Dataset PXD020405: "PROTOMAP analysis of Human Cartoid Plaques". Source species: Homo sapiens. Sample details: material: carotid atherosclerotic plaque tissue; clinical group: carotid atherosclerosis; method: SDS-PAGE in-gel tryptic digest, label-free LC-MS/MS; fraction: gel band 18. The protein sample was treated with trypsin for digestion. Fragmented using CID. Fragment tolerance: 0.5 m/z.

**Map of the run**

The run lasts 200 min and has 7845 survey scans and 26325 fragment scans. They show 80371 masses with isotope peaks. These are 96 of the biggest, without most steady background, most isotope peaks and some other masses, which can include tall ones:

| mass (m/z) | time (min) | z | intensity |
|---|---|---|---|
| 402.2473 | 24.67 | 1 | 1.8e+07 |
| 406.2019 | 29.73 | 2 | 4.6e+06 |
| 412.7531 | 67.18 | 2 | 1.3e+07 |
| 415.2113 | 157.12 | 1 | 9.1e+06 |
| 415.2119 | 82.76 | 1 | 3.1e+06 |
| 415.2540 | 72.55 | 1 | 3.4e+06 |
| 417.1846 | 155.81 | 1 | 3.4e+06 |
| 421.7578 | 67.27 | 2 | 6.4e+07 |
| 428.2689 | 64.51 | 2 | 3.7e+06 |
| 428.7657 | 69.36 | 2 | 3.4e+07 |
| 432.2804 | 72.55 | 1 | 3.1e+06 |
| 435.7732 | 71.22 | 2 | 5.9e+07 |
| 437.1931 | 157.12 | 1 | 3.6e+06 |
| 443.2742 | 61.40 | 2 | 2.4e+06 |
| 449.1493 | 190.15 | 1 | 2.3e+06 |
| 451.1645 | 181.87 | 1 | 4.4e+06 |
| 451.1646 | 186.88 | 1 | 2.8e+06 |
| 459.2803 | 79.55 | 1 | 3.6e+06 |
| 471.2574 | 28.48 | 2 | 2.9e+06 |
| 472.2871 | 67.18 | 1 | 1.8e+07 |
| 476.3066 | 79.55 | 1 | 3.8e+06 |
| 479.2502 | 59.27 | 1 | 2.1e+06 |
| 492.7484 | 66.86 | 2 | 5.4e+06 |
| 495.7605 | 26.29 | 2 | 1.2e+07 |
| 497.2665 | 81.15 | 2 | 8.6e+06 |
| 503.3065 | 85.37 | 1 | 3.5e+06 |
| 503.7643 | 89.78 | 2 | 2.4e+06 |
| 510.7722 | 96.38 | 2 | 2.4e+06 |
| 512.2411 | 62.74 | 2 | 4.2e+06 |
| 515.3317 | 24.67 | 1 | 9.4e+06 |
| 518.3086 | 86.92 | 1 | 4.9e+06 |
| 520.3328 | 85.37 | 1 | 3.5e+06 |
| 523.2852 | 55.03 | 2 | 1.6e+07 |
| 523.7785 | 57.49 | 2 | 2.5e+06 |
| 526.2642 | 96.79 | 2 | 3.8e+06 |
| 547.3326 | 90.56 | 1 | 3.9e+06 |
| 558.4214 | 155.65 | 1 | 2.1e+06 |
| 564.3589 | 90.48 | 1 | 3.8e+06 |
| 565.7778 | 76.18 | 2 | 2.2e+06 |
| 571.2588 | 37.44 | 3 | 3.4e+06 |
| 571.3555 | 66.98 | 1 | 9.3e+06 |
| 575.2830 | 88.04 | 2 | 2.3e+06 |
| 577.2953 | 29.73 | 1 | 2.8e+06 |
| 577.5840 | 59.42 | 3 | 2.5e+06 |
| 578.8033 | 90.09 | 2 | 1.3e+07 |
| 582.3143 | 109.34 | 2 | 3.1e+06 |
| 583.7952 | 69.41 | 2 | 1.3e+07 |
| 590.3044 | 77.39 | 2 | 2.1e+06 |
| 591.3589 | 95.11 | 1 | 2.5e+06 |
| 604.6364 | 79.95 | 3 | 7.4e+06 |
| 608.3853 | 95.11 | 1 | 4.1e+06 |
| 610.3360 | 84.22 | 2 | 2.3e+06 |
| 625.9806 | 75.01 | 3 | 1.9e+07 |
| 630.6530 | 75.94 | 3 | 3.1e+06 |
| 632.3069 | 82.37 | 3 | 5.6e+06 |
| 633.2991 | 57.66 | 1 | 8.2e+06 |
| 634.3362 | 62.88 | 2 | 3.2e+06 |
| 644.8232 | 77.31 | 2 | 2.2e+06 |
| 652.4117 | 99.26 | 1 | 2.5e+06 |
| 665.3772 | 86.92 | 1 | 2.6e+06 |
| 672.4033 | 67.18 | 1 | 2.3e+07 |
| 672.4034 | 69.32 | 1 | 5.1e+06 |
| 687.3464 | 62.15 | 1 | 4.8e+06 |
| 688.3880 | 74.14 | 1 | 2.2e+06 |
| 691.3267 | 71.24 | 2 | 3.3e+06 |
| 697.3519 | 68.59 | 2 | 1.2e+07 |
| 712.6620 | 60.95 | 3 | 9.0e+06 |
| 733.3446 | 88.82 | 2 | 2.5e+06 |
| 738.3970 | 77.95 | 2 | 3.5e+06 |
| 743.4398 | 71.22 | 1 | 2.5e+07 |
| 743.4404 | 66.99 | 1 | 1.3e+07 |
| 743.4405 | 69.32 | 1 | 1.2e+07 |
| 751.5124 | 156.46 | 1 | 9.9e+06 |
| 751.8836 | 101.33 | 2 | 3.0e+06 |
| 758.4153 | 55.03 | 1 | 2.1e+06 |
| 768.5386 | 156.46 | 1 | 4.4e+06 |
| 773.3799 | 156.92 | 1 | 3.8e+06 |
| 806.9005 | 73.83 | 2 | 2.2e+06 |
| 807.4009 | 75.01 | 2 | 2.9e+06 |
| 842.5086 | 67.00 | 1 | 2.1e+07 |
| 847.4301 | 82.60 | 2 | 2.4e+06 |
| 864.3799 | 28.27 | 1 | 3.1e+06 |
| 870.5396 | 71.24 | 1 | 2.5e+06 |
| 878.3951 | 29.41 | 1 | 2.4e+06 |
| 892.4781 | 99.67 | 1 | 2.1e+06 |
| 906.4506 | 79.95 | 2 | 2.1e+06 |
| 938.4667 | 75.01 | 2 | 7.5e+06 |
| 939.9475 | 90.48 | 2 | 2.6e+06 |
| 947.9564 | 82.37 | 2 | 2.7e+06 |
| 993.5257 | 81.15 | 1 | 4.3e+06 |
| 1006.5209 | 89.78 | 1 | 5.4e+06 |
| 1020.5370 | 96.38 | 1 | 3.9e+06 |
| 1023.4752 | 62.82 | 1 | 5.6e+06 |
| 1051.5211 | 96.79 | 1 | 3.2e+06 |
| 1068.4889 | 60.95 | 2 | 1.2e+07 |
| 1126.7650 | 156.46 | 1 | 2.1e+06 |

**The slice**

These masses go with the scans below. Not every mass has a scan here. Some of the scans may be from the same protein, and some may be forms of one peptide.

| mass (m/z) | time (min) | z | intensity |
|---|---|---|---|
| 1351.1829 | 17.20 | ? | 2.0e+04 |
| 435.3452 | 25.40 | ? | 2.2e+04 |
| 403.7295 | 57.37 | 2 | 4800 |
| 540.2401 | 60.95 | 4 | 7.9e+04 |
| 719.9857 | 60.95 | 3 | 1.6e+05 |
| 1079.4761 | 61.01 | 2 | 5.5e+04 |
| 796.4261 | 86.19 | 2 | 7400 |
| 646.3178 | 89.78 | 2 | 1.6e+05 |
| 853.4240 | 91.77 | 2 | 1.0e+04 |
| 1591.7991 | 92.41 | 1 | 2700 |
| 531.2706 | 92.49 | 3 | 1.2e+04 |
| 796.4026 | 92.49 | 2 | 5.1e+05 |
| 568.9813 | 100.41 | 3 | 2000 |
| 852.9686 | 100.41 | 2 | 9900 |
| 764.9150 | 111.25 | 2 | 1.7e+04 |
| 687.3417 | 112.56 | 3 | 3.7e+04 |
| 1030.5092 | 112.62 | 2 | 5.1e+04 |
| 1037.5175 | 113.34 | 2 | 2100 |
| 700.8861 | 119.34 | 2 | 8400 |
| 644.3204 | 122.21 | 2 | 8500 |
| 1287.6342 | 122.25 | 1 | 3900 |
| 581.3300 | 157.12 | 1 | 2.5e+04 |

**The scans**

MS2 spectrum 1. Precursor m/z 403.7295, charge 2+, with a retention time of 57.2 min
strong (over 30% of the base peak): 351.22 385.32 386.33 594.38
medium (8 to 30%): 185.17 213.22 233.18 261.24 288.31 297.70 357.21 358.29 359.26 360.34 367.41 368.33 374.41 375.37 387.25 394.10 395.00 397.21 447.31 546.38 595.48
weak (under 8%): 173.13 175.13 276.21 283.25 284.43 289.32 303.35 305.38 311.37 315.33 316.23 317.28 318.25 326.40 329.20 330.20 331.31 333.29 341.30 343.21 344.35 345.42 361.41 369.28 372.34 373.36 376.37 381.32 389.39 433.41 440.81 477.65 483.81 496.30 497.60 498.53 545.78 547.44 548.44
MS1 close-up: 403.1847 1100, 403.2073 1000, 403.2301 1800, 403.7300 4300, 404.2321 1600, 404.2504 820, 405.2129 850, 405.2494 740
Peptide call: VLFSANR
Reliability: 0.95
Fragment assignments: 175.13 y(1), 185.17 a(2), 213.22 b(2), 297.70 y(5)++, 360.34 b(3) or y(3), 395.00 prec-H2O++, 447.31 y(4) or b(4), 594.38 y(5), 595.48 y(5) M+1

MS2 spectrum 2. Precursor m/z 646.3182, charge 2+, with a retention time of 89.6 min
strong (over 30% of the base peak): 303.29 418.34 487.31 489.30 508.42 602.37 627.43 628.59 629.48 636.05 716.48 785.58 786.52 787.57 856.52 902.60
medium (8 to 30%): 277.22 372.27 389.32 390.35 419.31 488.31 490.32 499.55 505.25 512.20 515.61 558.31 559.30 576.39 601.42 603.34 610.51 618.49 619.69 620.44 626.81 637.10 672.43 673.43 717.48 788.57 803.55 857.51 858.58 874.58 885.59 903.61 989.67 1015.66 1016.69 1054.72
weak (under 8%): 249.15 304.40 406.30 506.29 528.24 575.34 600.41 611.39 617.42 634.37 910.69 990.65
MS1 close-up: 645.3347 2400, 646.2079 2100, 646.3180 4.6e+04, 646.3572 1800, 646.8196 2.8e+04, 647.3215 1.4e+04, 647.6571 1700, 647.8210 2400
Peptide call: SFSSPPSPSN[Deamidated]KR
Reliability: 0.65
Close rivals: GYREIPEGNEK 0.05; anything else 0.30
Fragment assignments, assuming the first: 303.29 y(2), 418.34 y(3), 419.31 y(3) M+1, 487.31 y(4)-H2O, 505.25 y(4), 506.29 b(5), 575.34 a(6), 602.37 y(5), 672.43 y(6)-NH3 or b(7)-H2O, 786.52 y(7), 787.57 b(8), 788.57 b(8) M+1, 874.58 b(9)

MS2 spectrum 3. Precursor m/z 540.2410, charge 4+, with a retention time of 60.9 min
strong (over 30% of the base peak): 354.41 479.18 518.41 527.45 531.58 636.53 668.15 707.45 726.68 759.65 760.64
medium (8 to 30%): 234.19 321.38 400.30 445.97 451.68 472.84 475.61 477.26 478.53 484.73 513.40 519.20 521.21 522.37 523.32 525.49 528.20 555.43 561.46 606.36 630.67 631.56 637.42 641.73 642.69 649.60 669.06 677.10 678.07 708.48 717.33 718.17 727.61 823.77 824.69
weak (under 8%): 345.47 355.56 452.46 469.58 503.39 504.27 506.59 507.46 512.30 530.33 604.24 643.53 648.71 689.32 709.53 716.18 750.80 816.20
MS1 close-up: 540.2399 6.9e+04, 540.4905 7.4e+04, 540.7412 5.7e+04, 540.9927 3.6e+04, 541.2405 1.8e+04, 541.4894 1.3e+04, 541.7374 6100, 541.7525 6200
Peptide call: VDNALQSGNSQESVTEQDSK + a sodium ion in place of a proton (+21.982 Da) (site open)
Reliability: 0.90
Fragment assignments: 234.19 y(2), 354.41 y(6)++, 400.30 b(4), 477.26 y(4), 513.40 b(5), 606.36 y(5), 630.67 y(11)++, 668.15 b(13)-H2O++, 677.10 b(13)++, 689.32 y(6)-H2O, 707.45 y(6), 708.48 y(6) M+1, 716.18 y(13)++, 726.68 b(14)++, 759.65 y(14)++, 823.77 y(15)++

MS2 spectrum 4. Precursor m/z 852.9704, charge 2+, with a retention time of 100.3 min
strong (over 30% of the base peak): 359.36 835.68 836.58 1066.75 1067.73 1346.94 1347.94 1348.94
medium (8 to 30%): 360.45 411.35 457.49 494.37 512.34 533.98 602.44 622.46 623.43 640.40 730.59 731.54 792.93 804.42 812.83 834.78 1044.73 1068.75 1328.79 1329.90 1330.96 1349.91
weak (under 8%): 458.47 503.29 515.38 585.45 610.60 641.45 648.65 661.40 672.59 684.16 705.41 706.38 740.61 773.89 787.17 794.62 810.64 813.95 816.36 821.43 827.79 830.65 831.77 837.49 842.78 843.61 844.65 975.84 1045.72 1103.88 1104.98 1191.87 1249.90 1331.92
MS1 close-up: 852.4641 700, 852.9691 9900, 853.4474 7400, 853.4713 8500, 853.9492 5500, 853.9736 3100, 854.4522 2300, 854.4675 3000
Peptide call: LLIYSASNLQSGVPSR
Reliability: 0.98
Fragment assignments: 359.36 y(3), 360.45 y(3) M+1, 503.29 b(4), 515.38 y(5), 585.45 y(6)-NH3, 602.44 y(6), 661.40 b(6), 730.59 y(7) or b(7)-H2O, 843.61 y(8), 975.84 b(9), 1044.73 y(10), 1045.72 y(10) M+1, 1103.88 b(10), 1328.79 b(13)-H2O, 1329.90 b(13)-NH3, 1330.96 b(13)-NH3 M+1, 1346.94 b(13), 1347.94 b(13) M+1

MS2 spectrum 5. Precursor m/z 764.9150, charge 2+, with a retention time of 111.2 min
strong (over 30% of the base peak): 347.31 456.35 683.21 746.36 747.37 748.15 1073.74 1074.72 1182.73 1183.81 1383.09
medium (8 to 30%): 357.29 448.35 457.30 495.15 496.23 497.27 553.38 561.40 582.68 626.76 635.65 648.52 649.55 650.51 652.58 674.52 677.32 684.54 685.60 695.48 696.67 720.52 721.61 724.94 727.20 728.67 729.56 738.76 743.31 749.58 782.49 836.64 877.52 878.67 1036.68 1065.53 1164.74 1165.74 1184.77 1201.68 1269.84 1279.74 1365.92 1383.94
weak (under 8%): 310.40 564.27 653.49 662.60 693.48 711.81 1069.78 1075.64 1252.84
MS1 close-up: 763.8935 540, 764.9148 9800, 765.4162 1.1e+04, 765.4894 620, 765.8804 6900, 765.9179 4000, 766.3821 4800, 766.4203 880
Peptide call: LTLQPVDNSTISLQ
Reliability: 0.99
Fragment assignments: 310.40 b(3)-H2O, 347.31 y(3), 456.35 b(4), 457.30 b(4) M+1, 553.38 b(5), 561.40 y(5), 648.52 y(6), 652.58 b(6), 653.49 b(6) M+1, 749.58 b(7)-H2O, 877.52 y(8), 878.67 y(8) M+1, 1069.78 b(10), 1073.74 y(10), 1074.72 y(10) M+1, 1164.74 b(11)-H2O, 1165.74 b(11)-NH3, 1182.73 b(11), 1183.81 b(11) M+1, 1201.68 y(11), 1252.84 b(12)-NH3, 1269.84 b(12), 1365.92 b(13)-NH3

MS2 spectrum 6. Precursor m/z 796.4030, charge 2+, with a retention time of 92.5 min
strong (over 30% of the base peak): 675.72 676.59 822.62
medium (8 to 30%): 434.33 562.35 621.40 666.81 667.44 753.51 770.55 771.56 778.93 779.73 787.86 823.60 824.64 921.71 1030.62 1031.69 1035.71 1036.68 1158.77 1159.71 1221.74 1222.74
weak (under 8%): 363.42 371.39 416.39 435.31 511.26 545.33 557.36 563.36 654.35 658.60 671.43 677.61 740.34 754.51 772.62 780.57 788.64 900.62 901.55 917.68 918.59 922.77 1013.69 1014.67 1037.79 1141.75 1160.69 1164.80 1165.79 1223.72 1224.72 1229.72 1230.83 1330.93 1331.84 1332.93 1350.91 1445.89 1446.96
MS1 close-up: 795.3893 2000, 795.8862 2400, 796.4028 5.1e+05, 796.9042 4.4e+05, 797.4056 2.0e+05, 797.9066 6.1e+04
Peptide call: LEQGENVFLQATDK
Reliability: 0.99
Fragment assignments: 363.42 y(3), 371.39 b(3), 416.39 y(4)-H2O, 434.33 y(4), 435.31 y(4) M+1, 545.33 y(5)-NH3, 557.36 b(5), 562.35 y(5), 563.36 y(5) M+1, 654.35 b(6)-NH3, 671.43 b(6), 675.72 y(12)++, 753.51 b(7)-NH3, 754.51 b(7)-NH3 M+1, 770.55 b(7), 771.56 b(7) M+1, 787.86 prec-H2O++, 822.62 y(7), 900.62 b(8)-NH3, 901.55 b(8)-NH3 M+1, 917.68 b(8), 921.71 y(8), 922.77 y(8) M+1, 1013.69 b(9)-NH3, 1030.62 b(9), 1035.71 y(9), 1141.75 b(10)-NH3, 1158.77 b(10), 1164.80 y(10), 1221.74 y(11), 1229.72 b(11), 1230.83 b(11) M+1, 1330.93 b(12), 1445.89 b(13), 1446.96 b(13) M+1

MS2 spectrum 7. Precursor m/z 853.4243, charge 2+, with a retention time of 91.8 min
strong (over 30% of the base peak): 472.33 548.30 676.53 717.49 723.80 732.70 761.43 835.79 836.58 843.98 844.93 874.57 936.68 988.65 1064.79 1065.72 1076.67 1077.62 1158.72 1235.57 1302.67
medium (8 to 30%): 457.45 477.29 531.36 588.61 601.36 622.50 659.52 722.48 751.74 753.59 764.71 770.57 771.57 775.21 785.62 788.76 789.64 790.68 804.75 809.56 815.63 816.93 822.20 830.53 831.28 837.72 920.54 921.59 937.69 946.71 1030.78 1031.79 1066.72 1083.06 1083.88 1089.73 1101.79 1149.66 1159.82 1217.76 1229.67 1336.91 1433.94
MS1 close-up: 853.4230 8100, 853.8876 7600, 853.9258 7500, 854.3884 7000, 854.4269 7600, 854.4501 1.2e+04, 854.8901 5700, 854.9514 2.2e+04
Against scan 6, the neutral mass is about 114.04 Da heavier. Shared peaks include scan 6's b(7), b(9), b(10) and b(11). Shifted by that mass: scan 6's y(3) to 477.29 (y(4) here), y(4) to 548.30 (y(5) here), y(5) to 676.53 (y(6) here), y(7) to 936.68 (y(8) here), y(9) to 1149.66 (y(10) here).
Peptide call: LEQGENVFLQATDKN
Reliability: 0.99
Fragment assignments: 477.29 y(4), 531.36 y(5)-NH3, 548.30 y(5), 659.52 y(6)-NH3 or y(12)-H2O++, 676.53 y(6), 732.70 y(13)++, 753.59 b(7)-NH3, 770.57 b(7), 789.64 y(7), 936.68 y(8), 937.69 y(8) M+1, 1030.78 b(9), 1031.79 b(9) M+1, 1149.66 y(10), 1158.72 b(10), 1159.82 b(10) M+1, 1229.67 b(11)

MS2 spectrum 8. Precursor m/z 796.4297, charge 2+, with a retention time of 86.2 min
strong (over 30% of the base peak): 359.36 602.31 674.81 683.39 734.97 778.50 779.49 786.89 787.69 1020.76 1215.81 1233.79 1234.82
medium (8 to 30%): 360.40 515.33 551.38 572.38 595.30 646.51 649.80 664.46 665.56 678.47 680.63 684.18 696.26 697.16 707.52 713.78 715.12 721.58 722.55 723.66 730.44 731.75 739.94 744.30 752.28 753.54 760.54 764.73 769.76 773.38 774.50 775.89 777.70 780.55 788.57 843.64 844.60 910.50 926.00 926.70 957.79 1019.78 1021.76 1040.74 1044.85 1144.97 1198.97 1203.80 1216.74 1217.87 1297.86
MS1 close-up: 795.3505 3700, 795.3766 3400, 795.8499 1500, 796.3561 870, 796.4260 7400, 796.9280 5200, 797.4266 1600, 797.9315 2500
Against scan 4, this peptide measures about 113.08 Da lighter. Recurring here: scan 4's y(3), y(5), y(6) and y(8). Shifted by that mass: scan 4's b(13) to 1233.79 (b(12) here).
Peptide call: LIYSASNLQSGVPSR
Reliability: 0.99
Fragment assignments: 359.36 y(3), 360.40 y(3) M+1, 515.33 y(5), 602.31 y(6), 683.39 y(13)++, 730.44 y(7), 739.94 y(14)++, 787.69 prec-H2O++, 843.64 y(8), 1215.81 b(12)-H2O, 1233.79 b(12), 1234.82 b(12) M+1

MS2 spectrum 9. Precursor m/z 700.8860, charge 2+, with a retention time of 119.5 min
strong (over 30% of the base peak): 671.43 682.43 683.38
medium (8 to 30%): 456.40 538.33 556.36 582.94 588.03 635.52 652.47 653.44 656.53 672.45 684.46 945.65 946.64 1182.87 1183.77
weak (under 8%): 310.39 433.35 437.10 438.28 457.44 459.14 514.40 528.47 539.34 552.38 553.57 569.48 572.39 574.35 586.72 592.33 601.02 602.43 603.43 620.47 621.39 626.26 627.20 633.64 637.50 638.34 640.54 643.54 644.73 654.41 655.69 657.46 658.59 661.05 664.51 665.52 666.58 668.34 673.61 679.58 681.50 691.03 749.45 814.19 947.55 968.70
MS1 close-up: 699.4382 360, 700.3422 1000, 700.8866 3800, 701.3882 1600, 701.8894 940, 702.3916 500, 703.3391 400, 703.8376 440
Peptide call: LTLQPVDNSTISL
Reliability: 0.50
Close rivals: anything else 0.50
Fragment assignments: 310.39 b(3)-H2O, 433.35 y(4), 456.40 b(4), 635.52 b(6)-NH3, 652.47 b(6), 945.65 y(9), 946.64 y(9) M+1, 968.70 b(9), 1182.87 b(11), 1183.77 b(11) M+1

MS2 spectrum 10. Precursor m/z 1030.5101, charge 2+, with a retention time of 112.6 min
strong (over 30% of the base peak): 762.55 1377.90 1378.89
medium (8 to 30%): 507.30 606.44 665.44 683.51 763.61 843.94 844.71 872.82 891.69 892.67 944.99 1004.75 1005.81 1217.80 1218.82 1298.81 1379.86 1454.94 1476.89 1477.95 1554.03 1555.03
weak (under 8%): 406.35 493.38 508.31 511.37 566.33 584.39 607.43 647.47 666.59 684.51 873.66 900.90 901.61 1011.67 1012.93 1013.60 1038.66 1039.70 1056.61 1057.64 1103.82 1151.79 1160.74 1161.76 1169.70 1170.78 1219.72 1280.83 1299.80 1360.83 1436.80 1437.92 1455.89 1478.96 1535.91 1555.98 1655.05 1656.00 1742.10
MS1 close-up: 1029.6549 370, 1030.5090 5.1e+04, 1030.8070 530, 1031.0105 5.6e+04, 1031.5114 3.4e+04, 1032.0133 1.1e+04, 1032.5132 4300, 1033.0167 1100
Peptide call: GDSGGPLVC[Carbamidomethyl]GGVLEGVVTSGSR
Reliability: 0.99
Fragment assignments: 406.35 y(4), 507.30 y(5), 508.31 y(5) M+1, 566.33 b(7)-H2O, 584.39 b(7), 606.44 y(6), 607.43 y(6) M+1, 665.44 b(8)-H2O, 666.59 b(8)-H2O M+1, 683.51 b(8), 684.51 b(8) M+1, 762.55 y(8), 763.61 y(8) M+1, 843.94 y(17)++, 872.82 y(18)++, 891.69 y(9), 892.67 y(9) M+1, 1004.75 y(10), 1005.81 y(10) M+1, 1038.66 b(12)-H2O, 1039.70 b(12)-H2O M+1, 1056.61 b(12), 1057.64 b(12) M+1, 1103.82 y(11), 1151.79 b(13)-H2O, 1160.74 y(12), 1161.76 y(12) M+1, 1169.70 b(13), 1170.78 b(13) M+1, 1217.80 y(13), 1218.82 y(13) M+1, 1280.83 b(14)-H2O, 1298.81 b(14), 1299.80 b(14) M+1, 1360.83 y(14)-NH3, 1377.90 y(14), 1378.89 y(14) M+1, 1436.80 b(16)-H2O, 1437.92 b(16)-H2O M+1, 1454.94 b(16), 1455.89 b(16) M+1, 1476.89 y(15), 1477.95 y(15) M+1, 1535.91 b(17)-H2O, 1554.03 b(17), 1555.03 b(17) M+1, 1655.05 b(18), 1656.00 b(18) M+1, 1742.10 b(19)

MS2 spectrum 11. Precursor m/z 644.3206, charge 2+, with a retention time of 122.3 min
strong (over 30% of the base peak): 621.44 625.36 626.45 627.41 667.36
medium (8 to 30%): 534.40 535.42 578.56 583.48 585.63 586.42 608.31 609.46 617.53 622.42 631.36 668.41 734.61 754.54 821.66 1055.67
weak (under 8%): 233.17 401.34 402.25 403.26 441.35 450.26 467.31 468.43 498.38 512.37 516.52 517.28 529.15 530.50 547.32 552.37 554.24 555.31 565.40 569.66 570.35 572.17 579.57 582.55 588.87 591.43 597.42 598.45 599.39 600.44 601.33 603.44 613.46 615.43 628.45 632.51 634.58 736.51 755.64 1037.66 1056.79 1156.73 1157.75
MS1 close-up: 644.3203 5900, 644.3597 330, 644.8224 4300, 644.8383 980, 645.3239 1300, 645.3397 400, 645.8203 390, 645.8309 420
Peptide call: DSTYSLSSTLTL
Reliability: 0.99
Fragment assignments: 233.17 y(2), 467.31 b(4), 516.52 y(5)-H2O, 534.40 y(5), 535.42 y(5) M+1, 554.24 b(5), 603.44 y(6)-H2O, 621.44 y(6), 622.42 y(6) M+1, 667.36 b(6), 668.41 b(6) M+1, 734.61 y(7), 736.51 b(7)-H2O, 754.54 b(7), 755.64 b(7) M+1, 821.66 y(8), 1037.66 b(10)-H2O, 1055.67 b(10), 1056.79 b(10) M+1, 1156.73 b(11)

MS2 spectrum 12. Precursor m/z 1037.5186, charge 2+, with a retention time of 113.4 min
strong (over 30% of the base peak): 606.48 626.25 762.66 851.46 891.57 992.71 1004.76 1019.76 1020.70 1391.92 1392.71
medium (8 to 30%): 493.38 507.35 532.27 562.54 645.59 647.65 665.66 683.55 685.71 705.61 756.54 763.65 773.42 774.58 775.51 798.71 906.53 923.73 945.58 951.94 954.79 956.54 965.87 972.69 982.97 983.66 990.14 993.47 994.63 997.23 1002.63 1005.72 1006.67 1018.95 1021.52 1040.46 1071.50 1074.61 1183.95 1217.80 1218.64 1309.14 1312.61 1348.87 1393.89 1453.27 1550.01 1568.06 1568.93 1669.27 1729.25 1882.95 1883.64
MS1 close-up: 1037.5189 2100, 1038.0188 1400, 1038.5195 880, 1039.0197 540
Peptide call: GDSGGPLVC[Propionamide]GGVLEGVVTSGSR
Reliability: 0.40
Close rivals: anything else 0.60
Fragment assignments: 507.35 y(5), 606.48 y(6), 665.66 b(8)-H2O, 683.55 b(8), 705.61 y(7), 762.66 y(8), 763.65 y(8) M+1, 891.57 y(9), 951.94 y(20)++, 1004.76 y(10), 1005.72 y(10) M+1, 1217.80 y(13), 1218.64 y(13) M+1, 1312.61 b(14), 1391.92 y(14), 1550.01 b(17)-H2O, 1568.06 b(17)

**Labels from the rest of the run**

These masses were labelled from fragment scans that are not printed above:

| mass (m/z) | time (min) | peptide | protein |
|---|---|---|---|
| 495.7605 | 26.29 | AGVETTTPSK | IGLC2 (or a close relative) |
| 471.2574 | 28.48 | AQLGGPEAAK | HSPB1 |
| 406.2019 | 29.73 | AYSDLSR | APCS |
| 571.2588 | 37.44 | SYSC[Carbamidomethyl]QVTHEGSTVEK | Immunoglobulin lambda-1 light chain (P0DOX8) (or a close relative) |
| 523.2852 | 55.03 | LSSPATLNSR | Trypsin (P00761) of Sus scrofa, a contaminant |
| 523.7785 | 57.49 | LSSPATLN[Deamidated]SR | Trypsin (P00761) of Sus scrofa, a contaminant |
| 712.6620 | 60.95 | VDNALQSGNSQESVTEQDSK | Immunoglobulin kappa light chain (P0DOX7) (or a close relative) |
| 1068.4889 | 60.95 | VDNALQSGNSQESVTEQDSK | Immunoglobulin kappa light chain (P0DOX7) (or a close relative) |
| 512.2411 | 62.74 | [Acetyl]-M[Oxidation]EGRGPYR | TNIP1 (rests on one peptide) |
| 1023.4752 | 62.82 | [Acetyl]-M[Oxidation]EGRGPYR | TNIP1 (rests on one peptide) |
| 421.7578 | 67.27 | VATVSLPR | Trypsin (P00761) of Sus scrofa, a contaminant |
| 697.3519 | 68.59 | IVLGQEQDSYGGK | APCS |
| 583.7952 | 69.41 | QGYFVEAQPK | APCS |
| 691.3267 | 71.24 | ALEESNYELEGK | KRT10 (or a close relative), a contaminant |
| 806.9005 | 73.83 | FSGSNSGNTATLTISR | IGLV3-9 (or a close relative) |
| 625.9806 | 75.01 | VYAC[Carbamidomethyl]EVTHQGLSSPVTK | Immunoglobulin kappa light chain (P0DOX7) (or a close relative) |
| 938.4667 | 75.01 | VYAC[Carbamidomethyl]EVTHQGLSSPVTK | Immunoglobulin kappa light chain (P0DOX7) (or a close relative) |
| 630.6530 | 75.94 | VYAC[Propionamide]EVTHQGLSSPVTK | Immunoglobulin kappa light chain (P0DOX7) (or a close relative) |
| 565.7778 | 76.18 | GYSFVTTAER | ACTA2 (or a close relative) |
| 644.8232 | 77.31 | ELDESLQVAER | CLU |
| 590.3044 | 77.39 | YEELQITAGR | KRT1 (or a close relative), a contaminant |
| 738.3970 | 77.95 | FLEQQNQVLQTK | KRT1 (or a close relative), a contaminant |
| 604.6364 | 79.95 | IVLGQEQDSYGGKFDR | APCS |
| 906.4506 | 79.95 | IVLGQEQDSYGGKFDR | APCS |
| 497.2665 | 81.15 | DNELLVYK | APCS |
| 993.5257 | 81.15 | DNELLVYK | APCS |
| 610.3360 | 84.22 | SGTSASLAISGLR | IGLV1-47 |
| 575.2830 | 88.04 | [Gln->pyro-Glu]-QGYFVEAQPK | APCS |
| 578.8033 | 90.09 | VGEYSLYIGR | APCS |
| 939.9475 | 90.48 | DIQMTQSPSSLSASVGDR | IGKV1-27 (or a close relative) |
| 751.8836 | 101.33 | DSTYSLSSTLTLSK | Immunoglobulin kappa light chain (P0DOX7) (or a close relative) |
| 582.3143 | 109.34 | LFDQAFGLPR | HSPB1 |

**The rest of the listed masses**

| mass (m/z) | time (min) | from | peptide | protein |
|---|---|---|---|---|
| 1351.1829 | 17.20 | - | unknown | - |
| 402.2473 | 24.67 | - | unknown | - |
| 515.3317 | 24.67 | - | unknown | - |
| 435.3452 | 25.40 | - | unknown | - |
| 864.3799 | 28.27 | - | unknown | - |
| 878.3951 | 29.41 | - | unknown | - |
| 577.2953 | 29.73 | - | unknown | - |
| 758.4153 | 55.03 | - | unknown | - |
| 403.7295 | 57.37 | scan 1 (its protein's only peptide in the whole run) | VLFSANR | IDI2-AS1 (rests on one peptide) |
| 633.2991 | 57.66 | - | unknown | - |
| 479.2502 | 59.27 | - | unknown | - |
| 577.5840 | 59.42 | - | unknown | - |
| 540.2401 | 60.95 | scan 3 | VDNALQSGNSQESVTEQDSK with a sodium ion in place of a proton (+21.982 Da); the site is not settled | Immunoglobulin kappa light chain (P0DOX7) (or a close relative) |
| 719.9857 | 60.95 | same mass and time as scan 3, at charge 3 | VDNALQSGNSQESVTEQDSK with a sodium ion in place of a proton (+21.982 Da); the site is not settled | Immunoglobulin kappa light chain (P0DOX7) (or a close relative) |
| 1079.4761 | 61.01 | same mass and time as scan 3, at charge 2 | VDNALQSGNSQESVTEQDSK plus a sodium ion in place of a proton (+21.982 Da), site not determined | Immunoglobulin kappa light chain (P0DOX7) (or a close relative) |
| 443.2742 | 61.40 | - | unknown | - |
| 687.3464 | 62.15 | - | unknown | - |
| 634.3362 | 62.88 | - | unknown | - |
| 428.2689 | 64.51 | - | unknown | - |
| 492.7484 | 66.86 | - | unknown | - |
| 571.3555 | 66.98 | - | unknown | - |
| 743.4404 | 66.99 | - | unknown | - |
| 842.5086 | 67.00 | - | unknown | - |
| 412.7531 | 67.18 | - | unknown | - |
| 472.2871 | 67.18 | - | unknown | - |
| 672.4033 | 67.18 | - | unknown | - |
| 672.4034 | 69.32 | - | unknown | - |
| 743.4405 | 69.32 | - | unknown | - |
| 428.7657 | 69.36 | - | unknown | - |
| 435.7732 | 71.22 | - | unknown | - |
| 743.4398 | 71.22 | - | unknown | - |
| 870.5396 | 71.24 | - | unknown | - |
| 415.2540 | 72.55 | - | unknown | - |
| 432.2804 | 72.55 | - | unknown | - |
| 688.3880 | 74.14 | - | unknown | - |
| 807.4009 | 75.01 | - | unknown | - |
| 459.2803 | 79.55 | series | likely a PEG-type polymer or detergent, in a series with steps of C2H4O | - |
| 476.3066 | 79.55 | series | likely a PEG-type polymer or detergent, in a series with steps of C2H4O | - |
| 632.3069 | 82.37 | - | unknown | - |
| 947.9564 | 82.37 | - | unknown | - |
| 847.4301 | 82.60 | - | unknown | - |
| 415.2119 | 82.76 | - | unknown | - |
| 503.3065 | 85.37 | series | likely a PEG-type polymer or detergent, in a series with steps of C2H4O | - |
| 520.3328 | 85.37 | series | likely a PEG-type polymer or detergent, in a series with steps of C2H4O | - |
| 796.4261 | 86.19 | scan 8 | LIYSASNLQSGVPSR | IGKV1-37 |
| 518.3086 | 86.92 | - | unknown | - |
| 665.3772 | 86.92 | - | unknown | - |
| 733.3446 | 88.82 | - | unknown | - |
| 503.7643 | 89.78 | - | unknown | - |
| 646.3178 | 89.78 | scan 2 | SFSSPPSPSN[Deamidated]KR (uncertain) | C6orf132, if the peptide is right |
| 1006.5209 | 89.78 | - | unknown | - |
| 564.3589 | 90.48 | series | likely a PEG-type polymer or detergent, in a series with steps of C2H4O | - |
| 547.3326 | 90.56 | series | likely a PEG-type polymer or detergent, in a series with steps of C2H4O | - |
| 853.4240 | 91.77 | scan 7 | LEQGENVFLQATDKN | C1QB |
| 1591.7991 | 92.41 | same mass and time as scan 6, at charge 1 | LEQGENVFLQATDK | C1QB |
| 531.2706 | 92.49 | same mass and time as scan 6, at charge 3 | LEQGENVFLQATDK | C1QB |
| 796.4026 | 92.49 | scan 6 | LEQGENVFLQATDK | C1QB |
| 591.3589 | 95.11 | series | likely a PEG-type polymer or detergent, in a series with steps of C2H4O | - |
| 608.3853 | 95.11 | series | likely a PEG-type polymer or detergent, in a series with steps of C2H4O | - |
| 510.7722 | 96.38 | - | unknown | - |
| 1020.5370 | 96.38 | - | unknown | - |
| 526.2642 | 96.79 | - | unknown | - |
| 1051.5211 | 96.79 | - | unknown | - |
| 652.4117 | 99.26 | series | likely a PEG-type polymer or detergent, in a series with steps of C2H4O | - |
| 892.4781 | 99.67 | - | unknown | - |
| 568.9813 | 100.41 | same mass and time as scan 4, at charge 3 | LLIYSASNLQSGVPSR | IGKV1-37 |
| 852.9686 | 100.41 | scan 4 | LLIYSASNLQSGVPSR | IGKV1-37 |
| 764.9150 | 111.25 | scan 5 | LTLQPVDNSTISLQ | CNN3 |
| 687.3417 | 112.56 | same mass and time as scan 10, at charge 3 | GDSGGPLVC[Carbamidomethyl]GGVLEGVVTSGSR | CFD |
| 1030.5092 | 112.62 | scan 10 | GDSGGPLVC[Carbamidomethyl]GGVLEGVVTSGSR | CFD |
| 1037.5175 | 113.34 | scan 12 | GDSGGPLVC[Propionamide]GGVLEGVVTSGSR (only a guess) | CFD, if the peptide is right |
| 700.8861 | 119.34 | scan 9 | LTLQPVDNSTISL (only a guess) | CNN3, if the peptide is right |
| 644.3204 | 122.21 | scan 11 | DSTYSLSSTLTL | Immunoglobulin kappa light chain (P0DOX7) (or a close relative) |
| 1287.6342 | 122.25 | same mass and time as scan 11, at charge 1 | DSTYSLSSTLTL | Immunoglobulin kappa light chain (P0DOX7) (or a close relative) |
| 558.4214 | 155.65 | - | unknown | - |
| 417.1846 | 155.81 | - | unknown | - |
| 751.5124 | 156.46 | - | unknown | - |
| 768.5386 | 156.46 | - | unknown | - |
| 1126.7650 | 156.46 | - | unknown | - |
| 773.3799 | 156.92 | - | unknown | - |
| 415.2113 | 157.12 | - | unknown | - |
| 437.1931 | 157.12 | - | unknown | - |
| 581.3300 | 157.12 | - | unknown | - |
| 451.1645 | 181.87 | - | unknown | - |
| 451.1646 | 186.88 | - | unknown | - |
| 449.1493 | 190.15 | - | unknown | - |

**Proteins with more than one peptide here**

- Scans 3 and 11: 2 peptides of Immunoglobulin kappa light chain (P0DOX7). These scans cover residues 150-181 of its 214 residues. Each could also come from a close relative.
- Scans 4 and 8: 2 peptides of Probable non-functional immunoglobulinn kappa variable 1-37 (IGKV1-37, A0A075B6S9). These scans cover residues 68-83 of its 117 residues.
- Scans 6 and 7: 2 peptides of Complement C1q subcomponent subunit B (C1QB, P02746). These scans cover residues 216-230 of its 253 residues.